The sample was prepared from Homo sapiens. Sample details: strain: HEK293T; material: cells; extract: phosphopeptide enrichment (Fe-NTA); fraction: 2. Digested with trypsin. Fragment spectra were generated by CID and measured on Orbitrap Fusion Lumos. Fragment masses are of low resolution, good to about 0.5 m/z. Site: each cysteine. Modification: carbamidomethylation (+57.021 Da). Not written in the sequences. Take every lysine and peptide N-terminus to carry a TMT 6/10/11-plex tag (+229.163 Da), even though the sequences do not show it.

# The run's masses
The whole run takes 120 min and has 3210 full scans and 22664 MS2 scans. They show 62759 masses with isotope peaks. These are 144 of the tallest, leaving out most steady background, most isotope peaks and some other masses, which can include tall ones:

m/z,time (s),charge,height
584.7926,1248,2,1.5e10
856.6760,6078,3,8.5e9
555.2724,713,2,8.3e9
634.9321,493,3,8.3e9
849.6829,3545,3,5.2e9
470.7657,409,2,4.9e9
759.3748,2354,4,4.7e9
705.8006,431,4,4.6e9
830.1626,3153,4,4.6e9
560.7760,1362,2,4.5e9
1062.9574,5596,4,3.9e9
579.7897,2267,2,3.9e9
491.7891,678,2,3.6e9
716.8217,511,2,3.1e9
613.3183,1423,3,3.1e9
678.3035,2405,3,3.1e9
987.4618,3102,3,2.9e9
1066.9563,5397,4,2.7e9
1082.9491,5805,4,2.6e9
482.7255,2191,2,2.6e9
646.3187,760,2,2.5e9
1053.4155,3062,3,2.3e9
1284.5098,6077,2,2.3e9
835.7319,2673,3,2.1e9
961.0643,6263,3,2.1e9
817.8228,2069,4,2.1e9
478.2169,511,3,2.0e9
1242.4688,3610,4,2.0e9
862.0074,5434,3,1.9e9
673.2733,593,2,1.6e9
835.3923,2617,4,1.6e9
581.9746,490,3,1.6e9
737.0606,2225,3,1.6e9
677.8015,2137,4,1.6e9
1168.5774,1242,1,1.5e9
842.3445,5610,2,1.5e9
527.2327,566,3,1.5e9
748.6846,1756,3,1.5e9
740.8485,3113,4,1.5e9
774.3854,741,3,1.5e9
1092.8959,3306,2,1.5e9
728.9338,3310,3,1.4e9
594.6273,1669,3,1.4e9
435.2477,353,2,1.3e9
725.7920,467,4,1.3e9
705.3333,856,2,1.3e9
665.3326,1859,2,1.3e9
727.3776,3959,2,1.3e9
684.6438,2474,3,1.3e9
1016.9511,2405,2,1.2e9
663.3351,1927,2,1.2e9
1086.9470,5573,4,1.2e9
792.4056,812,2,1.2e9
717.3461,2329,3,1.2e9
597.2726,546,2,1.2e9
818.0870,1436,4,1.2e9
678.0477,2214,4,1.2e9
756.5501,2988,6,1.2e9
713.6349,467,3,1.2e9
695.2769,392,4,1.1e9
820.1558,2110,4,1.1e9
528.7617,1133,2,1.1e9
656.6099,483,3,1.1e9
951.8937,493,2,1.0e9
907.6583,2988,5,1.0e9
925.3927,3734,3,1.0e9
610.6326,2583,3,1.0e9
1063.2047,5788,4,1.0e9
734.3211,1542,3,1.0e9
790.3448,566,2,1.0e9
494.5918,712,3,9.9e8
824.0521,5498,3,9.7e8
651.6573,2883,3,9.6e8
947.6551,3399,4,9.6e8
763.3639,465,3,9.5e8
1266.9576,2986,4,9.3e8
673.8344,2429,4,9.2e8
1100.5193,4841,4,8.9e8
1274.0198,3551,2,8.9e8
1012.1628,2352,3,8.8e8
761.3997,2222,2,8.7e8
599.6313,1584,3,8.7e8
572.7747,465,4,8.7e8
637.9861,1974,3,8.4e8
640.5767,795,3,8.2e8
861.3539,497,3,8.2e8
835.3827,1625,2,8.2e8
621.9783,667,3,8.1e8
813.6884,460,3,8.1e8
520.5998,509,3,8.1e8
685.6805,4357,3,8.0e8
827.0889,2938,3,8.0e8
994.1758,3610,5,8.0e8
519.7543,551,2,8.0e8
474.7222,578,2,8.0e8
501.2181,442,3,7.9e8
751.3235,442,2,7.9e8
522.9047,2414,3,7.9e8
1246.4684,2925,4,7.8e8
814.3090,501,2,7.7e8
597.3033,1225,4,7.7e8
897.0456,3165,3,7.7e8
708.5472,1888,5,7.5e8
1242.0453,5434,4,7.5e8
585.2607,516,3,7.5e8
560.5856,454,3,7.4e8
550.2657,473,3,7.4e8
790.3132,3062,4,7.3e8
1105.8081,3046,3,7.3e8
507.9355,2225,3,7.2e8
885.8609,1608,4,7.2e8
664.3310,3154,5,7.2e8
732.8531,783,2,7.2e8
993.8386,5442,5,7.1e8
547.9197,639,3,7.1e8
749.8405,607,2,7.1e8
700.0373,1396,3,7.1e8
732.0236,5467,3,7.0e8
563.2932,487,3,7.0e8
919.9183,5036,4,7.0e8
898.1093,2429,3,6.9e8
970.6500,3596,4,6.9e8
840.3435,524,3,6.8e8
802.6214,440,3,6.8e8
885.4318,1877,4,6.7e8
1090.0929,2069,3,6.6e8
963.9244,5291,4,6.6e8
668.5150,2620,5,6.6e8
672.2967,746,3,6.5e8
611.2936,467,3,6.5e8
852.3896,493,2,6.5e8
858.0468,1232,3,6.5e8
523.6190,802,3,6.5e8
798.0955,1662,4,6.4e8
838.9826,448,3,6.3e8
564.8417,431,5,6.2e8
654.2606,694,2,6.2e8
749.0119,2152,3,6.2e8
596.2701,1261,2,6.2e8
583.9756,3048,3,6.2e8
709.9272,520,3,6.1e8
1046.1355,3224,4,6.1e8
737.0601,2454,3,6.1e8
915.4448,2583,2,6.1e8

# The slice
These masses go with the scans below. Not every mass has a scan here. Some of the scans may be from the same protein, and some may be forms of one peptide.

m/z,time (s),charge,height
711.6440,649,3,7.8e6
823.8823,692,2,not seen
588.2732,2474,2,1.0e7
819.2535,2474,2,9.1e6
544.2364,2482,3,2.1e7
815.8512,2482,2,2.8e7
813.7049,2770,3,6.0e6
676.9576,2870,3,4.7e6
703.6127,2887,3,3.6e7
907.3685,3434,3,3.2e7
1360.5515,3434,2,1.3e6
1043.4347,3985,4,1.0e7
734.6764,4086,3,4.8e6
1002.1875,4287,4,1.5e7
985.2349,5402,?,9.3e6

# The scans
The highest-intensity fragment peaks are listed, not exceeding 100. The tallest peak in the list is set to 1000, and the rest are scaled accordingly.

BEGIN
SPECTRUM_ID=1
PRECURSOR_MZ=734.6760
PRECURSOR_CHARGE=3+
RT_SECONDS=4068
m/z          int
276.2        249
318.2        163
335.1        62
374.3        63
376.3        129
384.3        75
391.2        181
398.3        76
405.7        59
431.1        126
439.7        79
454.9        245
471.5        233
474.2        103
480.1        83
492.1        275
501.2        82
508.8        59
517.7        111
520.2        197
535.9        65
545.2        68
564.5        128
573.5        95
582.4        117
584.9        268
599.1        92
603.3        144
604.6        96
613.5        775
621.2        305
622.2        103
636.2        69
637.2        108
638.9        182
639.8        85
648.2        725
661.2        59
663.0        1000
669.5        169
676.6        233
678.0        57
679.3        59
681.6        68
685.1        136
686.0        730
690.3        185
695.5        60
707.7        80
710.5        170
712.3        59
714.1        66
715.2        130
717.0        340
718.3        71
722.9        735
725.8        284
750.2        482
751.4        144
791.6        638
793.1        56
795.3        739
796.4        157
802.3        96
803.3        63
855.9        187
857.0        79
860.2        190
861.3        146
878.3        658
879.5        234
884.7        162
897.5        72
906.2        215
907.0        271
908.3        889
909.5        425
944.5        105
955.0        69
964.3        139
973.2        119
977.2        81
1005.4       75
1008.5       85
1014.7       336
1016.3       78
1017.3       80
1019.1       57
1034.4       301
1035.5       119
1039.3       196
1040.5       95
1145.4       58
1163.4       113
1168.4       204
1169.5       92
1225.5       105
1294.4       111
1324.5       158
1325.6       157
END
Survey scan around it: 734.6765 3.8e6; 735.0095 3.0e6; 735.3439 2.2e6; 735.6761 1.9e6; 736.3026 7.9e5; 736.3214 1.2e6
Top candidate: TST[+79.9663]PVIMEGVQEETDTR
Reliability: 45%
Close rivals: TS[+79.9663]TPVIMEGVQEETDTR (35%); T[+79.9663]STPVIMEGVQEETDTR (15%)
The fragments leave the site open.
Source protein: Biorientation of chromosomes in cell division protein 1-like 1 (BOD1L1, Q8NFC6)
Peak assignments (first sequence): b_10++ = 663.0, b_6+ = 908.3, b_9++ = 613.5, b_5+ = 795.3, y_11++ = 648.2, y_7+ = 878.3, b_12++ = 791.6, y_6+ = 750.2, b_6+ 13C = 909.5, b_16++ = 1014.7, y_5+ = 621.2, y_9+ = 1034.4, y_4+ = 492.1, b_8++ = 584.9, y_2+ = 276.2, b_14++ = 906.2, b_8+ = 1168.4, b_7+ = 1039.3, b_13++ = 855.9, y_3+ = 391.2, b_10+ = 1324.5, b_5+ 13C = 796.4, b_10+ 13C = 1325.6, y_6+ 13C = 751.4, b_9-H3PO4++ = 564.5, y_9+ 13C = 1035.5, y_10++ = 582.4, y_10+ = 1163.4, y_11+ = 1294.4, y_9++ = 517.7, b_9+ = 1225.5, y_5+ 13C = 622.2, y_4-H2O+ = 474.2, y_14++ = 802.3, b_7+ 13C = 1040.5, b_8+ 13C = 1169.5, b_3+ = 599.1, b_3-H3PO4+ = 501.2, y_9-NH3+ = 1017.3, y_7++ = 439.7, b_16-H2O++ = 1005.4, b_14-H2O++ = 897.5, b_15-H2O++ = 955.0, b_8-H3PO4++ = 535.9, y_9-H2O++ = 508.8, y_10-H2O+ = 1145.4, b_11-H3PO4++ = 678.0

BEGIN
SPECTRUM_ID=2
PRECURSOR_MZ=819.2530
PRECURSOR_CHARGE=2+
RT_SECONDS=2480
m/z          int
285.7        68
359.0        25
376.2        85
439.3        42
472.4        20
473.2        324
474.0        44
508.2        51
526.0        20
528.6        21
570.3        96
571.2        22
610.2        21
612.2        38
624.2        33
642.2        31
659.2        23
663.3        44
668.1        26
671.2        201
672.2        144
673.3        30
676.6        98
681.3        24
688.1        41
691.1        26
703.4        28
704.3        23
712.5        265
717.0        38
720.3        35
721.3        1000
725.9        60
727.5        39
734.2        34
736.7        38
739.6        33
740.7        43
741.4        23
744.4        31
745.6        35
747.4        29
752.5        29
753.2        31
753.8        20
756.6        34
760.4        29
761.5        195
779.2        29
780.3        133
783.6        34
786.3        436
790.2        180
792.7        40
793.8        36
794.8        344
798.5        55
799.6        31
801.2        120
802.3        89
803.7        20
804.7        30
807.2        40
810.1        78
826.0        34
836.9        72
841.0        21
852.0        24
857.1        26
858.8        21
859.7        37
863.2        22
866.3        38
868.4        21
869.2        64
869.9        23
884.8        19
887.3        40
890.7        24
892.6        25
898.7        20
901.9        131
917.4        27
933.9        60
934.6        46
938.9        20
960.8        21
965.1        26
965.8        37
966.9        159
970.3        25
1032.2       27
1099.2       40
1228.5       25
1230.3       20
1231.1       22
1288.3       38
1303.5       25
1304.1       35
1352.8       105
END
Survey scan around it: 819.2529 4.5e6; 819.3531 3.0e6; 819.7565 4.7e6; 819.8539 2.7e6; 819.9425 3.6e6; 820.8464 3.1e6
Top candidate: DYYFS[+79.9663]NS[+79.9663]DS[+79.9663]A
Reliability: 45%
Close rivals: something else (55%)
Source protein: Mis18-binding protein 1 (MIS18BP1, Q6P0N0), if the peptide is right
Peak assignments: b_3+ = 671.2, a_4+ = 790.2, y_7+ = 966.9, y_7-H3PO4+ = 869.2, b_2+ = 508.2, b_5-H3PO4+ = 887.3, y_8-H3PO4+ = 1032.2

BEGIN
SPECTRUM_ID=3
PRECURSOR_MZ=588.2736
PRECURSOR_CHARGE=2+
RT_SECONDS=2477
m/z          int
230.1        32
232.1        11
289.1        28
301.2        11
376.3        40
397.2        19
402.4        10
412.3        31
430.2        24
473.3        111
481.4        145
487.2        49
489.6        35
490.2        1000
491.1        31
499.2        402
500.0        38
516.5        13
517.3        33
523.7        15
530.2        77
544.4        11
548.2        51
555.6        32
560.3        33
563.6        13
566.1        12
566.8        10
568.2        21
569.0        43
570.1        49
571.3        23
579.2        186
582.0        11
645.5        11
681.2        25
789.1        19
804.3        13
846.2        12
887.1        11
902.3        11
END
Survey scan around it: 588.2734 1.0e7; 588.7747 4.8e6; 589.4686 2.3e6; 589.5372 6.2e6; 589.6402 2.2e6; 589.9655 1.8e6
Top candidate: S[+79.9663]LS[+79.9663]PLGGR
Reliability: 99%
Source protein: Cyclin-dependent kinase 13 (CDK13, Q14004)
Peak assignments: y_5+ = 499.2, y_5-H2O+ = 481.4, b_2-H3PO4+ = 412.3, y_3+ = 289.1, y_7-H3PO4+ = 681.2, y_6-H3PO4+ = 568.2

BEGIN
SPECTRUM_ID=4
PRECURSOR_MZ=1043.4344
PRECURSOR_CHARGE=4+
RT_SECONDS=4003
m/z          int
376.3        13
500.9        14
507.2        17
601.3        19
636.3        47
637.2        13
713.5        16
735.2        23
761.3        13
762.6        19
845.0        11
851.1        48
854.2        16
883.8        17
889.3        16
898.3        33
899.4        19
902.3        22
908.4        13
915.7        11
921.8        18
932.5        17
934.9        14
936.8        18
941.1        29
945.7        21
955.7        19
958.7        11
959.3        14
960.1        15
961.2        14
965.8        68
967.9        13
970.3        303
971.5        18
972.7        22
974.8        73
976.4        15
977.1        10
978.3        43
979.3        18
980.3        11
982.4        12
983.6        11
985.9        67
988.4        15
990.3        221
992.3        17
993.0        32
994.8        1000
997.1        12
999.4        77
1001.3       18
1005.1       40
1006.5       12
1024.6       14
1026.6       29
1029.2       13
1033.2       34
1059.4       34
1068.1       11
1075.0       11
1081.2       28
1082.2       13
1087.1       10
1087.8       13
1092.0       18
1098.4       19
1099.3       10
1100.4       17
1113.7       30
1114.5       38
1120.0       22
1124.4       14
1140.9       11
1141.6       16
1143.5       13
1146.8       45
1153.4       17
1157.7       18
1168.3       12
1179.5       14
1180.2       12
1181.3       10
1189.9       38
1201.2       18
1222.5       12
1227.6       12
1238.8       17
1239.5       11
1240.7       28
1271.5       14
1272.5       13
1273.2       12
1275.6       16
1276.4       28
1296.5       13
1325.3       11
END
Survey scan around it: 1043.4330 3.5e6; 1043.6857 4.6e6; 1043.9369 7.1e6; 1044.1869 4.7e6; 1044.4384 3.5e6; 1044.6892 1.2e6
Top candidate: GRES[+79.9663]DEDT[+79.9663]EDAS[+79.9663]ETDLAKHDEEDYVEMK
Reliability: 60%
Close rivals: GRES[+79.9663]DEDT[+79.9663]EDASET[+79.9663]DLAKHDEEDYVEMK (10%); GRES[+79.9663]DEDTEDAS[+79.9663]ET[+79.9663]DLAKHDEEDYVEMK (10%); something else (20%)
The fragments leave the site open.
Source protein: Sin3 histone deacetylase corepressor complex component SDS3 (SUDS3, Q9H7L9)
Peak assignments (first sequence): y_3+ = 636.3, b_15-H3PO4++ = 1005.1, y_13++ = 1033.2, y_5+ = 898.3, y_11++ = 941.1, y_4+ = 735.2, b_13++ = 945.7, y_5+ 13C = 899.4, y_3+ 13C = 637.2

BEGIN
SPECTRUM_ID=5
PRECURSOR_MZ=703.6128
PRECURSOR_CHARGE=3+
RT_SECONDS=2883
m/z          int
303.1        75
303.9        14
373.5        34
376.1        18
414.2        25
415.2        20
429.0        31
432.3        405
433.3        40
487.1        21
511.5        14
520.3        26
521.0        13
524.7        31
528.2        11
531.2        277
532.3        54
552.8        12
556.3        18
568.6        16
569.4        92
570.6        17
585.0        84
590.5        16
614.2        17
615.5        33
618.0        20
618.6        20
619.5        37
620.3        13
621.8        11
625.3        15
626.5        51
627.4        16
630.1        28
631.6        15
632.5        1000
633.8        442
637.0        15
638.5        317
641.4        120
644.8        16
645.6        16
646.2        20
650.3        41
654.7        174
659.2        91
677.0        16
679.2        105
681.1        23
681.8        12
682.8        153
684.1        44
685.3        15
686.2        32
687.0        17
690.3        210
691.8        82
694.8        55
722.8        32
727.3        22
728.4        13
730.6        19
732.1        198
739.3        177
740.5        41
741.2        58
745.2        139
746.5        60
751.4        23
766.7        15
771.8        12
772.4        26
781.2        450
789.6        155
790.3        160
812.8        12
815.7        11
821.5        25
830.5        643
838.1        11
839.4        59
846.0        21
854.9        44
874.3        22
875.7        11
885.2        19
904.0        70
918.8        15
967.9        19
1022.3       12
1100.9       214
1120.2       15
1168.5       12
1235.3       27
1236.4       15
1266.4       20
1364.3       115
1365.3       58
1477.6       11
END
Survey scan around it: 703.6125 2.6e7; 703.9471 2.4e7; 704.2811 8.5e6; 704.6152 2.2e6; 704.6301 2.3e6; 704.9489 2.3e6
Top candidate: YYS[+79.9663]DS[+79.9663]DDELTVEQR
Reliability: 80%
Close rivals: Y[+79.9663]YSDS[+79.9663]DDELTVEQR (15%)
The fragments leave the site open.
Source protein: Biorientation of chromosomes in cell division protein 1-like 1 (BOD1L1, Q8NFC6)
Peak assignments (first sequence): y_5+ = 632.5, b_11-H2O++ = 830.5, b_10-H2O++ = 781.2, b_8-H3PO4++ = 633.8, y_3+ = 432.3, y_4+ = 531.2, b_9-H3PO4++ = 690.3, b_9++ = 739.3, b_10++ = 789.6, b_8++ = 682.8, y_6+ = 745.2, b_8+ = 1364.3, b_7-H3PO4++ = 569.4, y_2+ = 303.1, b_12++ = 904.0, b_11++ = 839.4, b_8+ 13C = 1365.3, y_4+ 13C = 532.3, b_12-H3PO4++ = 854.9, y_3+ 13C = 433.3, b_7+ = 1235.3, y_3-H2O+ = 414.2, y_7+ = 874.3, y_6-H2O+ = 727.3, b_8-H3PO4+ = 1266.4, b_7+ 13C = 1236.4, y_6-H2O+ 13C = 728.4

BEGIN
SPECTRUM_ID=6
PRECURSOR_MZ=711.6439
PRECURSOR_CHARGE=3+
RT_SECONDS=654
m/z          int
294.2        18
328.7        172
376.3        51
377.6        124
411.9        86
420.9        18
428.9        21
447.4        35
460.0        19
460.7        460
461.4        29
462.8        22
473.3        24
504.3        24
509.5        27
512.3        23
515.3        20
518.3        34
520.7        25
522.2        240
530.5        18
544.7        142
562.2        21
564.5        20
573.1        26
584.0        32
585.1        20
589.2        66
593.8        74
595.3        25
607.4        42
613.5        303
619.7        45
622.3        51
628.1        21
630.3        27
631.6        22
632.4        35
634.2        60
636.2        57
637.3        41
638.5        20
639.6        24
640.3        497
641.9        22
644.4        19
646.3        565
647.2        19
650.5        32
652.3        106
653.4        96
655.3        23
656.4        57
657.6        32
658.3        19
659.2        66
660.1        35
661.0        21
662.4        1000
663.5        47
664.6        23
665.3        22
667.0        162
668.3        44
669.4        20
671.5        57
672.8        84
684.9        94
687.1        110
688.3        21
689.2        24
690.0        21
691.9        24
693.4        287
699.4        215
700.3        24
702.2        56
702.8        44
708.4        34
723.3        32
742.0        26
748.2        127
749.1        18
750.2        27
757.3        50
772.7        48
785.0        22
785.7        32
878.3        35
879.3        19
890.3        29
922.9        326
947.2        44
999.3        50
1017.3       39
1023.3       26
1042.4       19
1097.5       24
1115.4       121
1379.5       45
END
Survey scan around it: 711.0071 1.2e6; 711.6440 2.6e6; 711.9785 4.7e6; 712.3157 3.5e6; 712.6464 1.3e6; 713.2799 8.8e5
Top candidate: KS[+79.9663]PS[+79.9663]PAGGGSS[+79.9663]PYSR
Reliability: 95%
Source protein: Cyclin-dependent kinase 13 (CDK13, Q14004)
Peak assignments: b_4-H3PO4++ or y_10-H3PO4++ = 460.7, b_7-H2O++ = 613.5, y_4+ = 522.2, b_2-H3PO4++ = 328.7, b_6-H3PO4++ = 544.7, b_2++ or b_3-H3PO4++ = 377.6, y_11+ or b_5+ = 1115.4, b_2-H3PO4+ = 656.4, b_7++ = 622.3, b_11-H3PO4++ = 757.3, y_13+ = 1379.5, y_9+ = 947.2, y_8+ = 890.3, b_9-H3PO4++ = 630.3, y_5+ = 689.2

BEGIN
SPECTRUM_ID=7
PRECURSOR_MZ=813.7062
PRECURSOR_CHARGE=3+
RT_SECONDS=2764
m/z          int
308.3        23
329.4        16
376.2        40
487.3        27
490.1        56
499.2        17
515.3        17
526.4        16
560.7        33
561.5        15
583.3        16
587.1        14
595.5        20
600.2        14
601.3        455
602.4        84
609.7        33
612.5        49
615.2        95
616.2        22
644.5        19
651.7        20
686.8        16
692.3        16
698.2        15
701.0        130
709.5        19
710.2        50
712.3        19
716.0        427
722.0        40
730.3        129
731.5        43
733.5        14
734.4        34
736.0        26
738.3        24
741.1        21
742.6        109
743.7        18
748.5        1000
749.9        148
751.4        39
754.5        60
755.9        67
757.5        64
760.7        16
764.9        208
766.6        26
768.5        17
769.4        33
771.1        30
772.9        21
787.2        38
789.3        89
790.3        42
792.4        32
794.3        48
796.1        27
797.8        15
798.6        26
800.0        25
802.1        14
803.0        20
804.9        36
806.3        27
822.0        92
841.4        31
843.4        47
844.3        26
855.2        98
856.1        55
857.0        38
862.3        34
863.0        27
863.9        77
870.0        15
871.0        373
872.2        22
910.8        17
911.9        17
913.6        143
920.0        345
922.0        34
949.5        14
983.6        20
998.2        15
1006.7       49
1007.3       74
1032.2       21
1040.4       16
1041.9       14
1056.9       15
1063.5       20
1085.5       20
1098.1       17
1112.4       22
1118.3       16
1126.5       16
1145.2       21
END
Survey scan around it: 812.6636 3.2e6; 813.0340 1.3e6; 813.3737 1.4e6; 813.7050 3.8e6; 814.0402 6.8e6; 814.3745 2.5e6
Top candidate: none found

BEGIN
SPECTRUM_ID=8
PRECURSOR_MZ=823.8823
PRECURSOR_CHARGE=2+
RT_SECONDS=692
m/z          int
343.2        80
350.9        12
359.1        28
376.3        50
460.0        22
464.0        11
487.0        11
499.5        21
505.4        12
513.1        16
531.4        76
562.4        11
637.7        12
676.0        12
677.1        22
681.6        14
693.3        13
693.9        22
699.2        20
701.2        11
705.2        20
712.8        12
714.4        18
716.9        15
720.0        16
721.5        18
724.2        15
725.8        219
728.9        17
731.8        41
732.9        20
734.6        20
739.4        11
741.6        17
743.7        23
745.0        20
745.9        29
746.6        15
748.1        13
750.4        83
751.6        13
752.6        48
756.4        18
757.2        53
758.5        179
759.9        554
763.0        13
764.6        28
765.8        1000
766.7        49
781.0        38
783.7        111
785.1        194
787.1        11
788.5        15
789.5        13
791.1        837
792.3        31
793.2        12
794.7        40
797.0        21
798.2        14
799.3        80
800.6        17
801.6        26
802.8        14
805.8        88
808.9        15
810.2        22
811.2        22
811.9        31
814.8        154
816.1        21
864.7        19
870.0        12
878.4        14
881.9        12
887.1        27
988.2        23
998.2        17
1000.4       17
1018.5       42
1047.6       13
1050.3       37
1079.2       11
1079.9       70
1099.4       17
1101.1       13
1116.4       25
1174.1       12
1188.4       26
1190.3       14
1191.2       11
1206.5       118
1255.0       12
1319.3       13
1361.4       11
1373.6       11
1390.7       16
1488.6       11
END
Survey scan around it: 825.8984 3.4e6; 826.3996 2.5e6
Top candidate: ETAPTSAYSS[+79.9663]PAR
Reliability: 65%
Close rivals: ETAPTSAYS[+79.9663]SPAR (30%)
The fragments leave the site open.
Source protein: Heat shock 70 kDa protein 12A (HSPA12A, O43301)
Peak assignments (first sequence): y_6+ = 759.9, precursor-H2O++ = 814.8, b_10-H3PO4+ = 1206.5, b_6-NH3+ = 799.3, y_3+ = 343.2, y_10-H3PO4+ = 1018.5, b_8+ = 1050.3, b_1+ = 359.1, y_10+ = 1116.4

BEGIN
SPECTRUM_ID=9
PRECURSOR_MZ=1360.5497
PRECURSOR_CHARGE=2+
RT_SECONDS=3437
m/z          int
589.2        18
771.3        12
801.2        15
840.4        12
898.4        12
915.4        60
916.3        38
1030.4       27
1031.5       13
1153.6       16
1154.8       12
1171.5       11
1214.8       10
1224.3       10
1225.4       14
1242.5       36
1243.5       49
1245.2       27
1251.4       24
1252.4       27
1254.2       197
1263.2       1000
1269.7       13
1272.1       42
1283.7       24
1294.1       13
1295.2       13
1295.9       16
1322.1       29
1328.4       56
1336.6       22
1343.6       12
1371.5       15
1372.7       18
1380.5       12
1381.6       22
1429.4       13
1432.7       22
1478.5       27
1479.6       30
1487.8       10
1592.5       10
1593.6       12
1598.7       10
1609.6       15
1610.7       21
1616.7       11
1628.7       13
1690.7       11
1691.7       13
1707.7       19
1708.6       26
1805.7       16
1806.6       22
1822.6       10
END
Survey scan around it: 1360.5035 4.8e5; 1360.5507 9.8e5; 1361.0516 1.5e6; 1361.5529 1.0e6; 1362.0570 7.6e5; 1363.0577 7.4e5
Top candidate: QHYLS[+79.9663]S[+79.9663]EDEPDDNPDVLDSR
Reliability: 85%
Close rivals: something else (15%)
Source protein: Biorientation of chromosomes in cell division protein 1-like 1 (BOD1L1, Q8NFC6)
Peak assignments: y_8+ = 915.4, y_8+ 13C = 916.3, y_11+ = 1242.5, b_9+ 13C = 1479.6, y_9+ = 1030.4, b_9+ = 1478.5, b_8-H3PO4+ = 1251.4, b_12-H3PO4+ = 1707.7, y_5+ = 589.2, y_9+ 13C = 1031.5, b_11-H3PO4+ 13C = 1593.6, b_9-H3PO4+ = 1380.5, b_5-H3PO4+ = 840.4, b_11-H3PO4+ = 1592.5

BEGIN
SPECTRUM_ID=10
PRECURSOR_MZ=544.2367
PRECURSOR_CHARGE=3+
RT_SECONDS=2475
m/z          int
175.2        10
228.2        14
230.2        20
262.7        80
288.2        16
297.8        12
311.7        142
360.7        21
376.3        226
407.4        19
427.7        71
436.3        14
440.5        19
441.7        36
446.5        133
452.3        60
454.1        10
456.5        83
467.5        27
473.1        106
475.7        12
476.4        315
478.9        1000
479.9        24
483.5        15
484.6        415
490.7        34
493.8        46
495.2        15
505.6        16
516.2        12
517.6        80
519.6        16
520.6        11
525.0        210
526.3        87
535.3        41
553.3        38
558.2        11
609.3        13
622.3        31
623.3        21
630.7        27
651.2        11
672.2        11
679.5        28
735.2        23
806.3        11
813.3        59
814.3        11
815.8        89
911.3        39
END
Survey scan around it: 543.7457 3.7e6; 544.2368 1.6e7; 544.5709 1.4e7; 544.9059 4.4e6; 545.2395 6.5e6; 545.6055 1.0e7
Top candidate: S[+79.9663]RS[+79.9663]PYS[+79.9663]PVLR
Reliability: 99%
Source protein: Cyclin-dependent kinase 13 (CDK13, Q14004)
Peak assignments: y_4+ = 484.6, b_3-H3PO4++ = 311.7, y_7++ = 456.5, b_2-H2O+ = 535.3, y_7+ = 911.3, b_5-H3PO4++ = 441.7, b_3-H3PO4+ = 622.3

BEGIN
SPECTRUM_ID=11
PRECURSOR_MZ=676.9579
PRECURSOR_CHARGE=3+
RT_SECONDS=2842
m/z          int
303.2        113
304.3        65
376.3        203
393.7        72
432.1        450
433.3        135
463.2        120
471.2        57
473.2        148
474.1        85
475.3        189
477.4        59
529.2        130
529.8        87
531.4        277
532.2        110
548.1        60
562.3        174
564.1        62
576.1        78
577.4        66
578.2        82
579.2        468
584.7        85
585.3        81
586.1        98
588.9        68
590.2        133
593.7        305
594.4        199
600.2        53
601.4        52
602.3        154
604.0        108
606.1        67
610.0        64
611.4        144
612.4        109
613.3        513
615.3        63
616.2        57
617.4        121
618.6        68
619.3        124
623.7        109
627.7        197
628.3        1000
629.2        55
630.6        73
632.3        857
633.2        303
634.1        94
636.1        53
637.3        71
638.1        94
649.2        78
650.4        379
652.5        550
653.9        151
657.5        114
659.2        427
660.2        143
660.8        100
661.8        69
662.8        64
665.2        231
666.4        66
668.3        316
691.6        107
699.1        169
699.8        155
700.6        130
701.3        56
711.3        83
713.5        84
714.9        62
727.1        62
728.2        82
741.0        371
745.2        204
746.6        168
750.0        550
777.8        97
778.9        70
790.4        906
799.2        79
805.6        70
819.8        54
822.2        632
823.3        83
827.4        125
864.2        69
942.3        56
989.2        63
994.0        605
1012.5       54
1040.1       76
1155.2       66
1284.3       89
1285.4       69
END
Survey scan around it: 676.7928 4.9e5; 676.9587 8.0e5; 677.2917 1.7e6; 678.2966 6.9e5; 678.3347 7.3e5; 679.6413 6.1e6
Top candidate: YYS[+79.9663]DSDDELTVEQR
Reliability: 70%
Close rivals: YYSDS[+79.9663]DDELTVEQR (15%)
The fragments leave the site open.
Source protein: Biorientation of chromosomes in cell division protein 1-like 1 (BOD1L1, Q8NFC6)
Peak assignments (first sequence): b_11-H2O++ = 790.4, y_5+ = 632.3, b_10++ = 750.0, y_3+ = 432.1, b_9-H3PO4++ = 650.4, b_10-H2O++ = 741.0, b_8-H3PO4++ = 593.7, y_5+ 13C = 633.2, y_4+ = 531.4, y_6+ = 745.2, b_9++ = 699.8, y_11++ = 653.9, y_3+ 13C = 433.3, b_7-H3PO4++ = 529.2, b_5-H3PO4+ = 827.4, y_2+ = 303.2, y_4+ 13C = 532.2, b_8+ = 1284.3, b_7++ = 578.2, b_8+ 13C = 1285.4, y_5-NH3+ = 615.3, b_6-H3PO4+ = 942.3

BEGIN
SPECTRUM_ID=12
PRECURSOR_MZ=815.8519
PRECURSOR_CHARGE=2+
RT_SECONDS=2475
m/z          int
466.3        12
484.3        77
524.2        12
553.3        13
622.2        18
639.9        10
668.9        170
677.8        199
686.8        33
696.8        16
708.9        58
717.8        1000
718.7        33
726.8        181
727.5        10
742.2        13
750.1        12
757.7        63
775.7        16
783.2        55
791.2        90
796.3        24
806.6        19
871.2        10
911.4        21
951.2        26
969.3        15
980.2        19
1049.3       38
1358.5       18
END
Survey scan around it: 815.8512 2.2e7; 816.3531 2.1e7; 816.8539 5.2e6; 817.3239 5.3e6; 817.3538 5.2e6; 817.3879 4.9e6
Top candidate: S[+79.9663]RS[+79.9663]PYS[+79.9663]PVLR
Reliability: 85%
Close rivals: something else (15%)
Source protein: Cyclin-dependent kinase 13 (CDK13, Q14004)
Peak assignments: y_4+ = 484.3, b_6-H3PO4+ = 1049.3, y_6-H2O+ = 796.3, y_7+ = 911.4, b_9-H3PO4+ = 1358.5, b_3-H3PO4+ = 622.2

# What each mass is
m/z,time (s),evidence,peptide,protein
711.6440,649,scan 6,KS[+79.9663]PS[+79.9663]PAGGGSS[+79.9663]PYSR,CDK13
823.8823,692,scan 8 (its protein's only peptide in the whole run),ETAPTSAYSS[+79.9663]PAR (site uncertain),HSPA12A (rests on one peptide)
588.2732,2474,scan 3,S[+79.9663]LS[+79.9663]PLGGR,CDK13
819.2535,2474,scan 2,DYYFS[+79.9663]NS[+79.9663]DS[+79.9663]A (only a guess),"MIS18BP1, if the peptide is right"
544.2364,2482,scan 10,S[+79.9663]RS[+79.9663]PYS[+79.9663]PVLR,CDK13
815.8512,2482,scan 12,S[+79.9663]RS[+79.9663]PYS[+79.9663]PVLR,CDK13
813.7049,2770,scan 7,no label,-
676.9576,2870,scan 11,YYS[+79.9663]DSDDELTVEQR (site uncertain),BOD1L1
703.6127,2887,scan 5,YYS[+79.9663]DS[+79.9663]DDELTVEQR (site uncertain),BOD1L1
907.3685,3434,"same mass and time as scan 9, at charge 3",QHYLS[+79.9663]S[+79.9663]EDEPDDNPDVLDSR,BOD1L1
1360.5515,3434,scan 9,QHYLS[+79.9663]S[+79.9663]EDEPDDNPDVLDSR,BOD1L1
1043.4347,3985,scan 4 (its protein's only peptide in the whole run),GRES[+79.9663]DEDT[+79.9663]EDAS[+79.9663]ETDLAKHDEEDYVEMK (site uncertain),SUDS3 (rests on one peptide)
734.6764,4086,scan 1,TST[+79.9663]PVIMEGVQEETDTR (site uncertain),BOD1L1
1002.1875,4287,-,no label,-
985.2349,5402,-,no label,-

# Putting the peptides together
- Scans 1, 5, 9 and 11: 3 peptides of Biorientation of chromosomes in cell division protein 1-like 1 (BOD1L1, Q8NFC6). These scans cover residues 480-493, 658-674 and 2775-2794 of its 3051 residues.
- Scans 3, 6, 10 and 12: 3 peptides of Cyclin-dependent kinase 13 (CDK13, Q14004). These scans cover residues 315-322, 339-353 and 395-404 of its 1512 residues.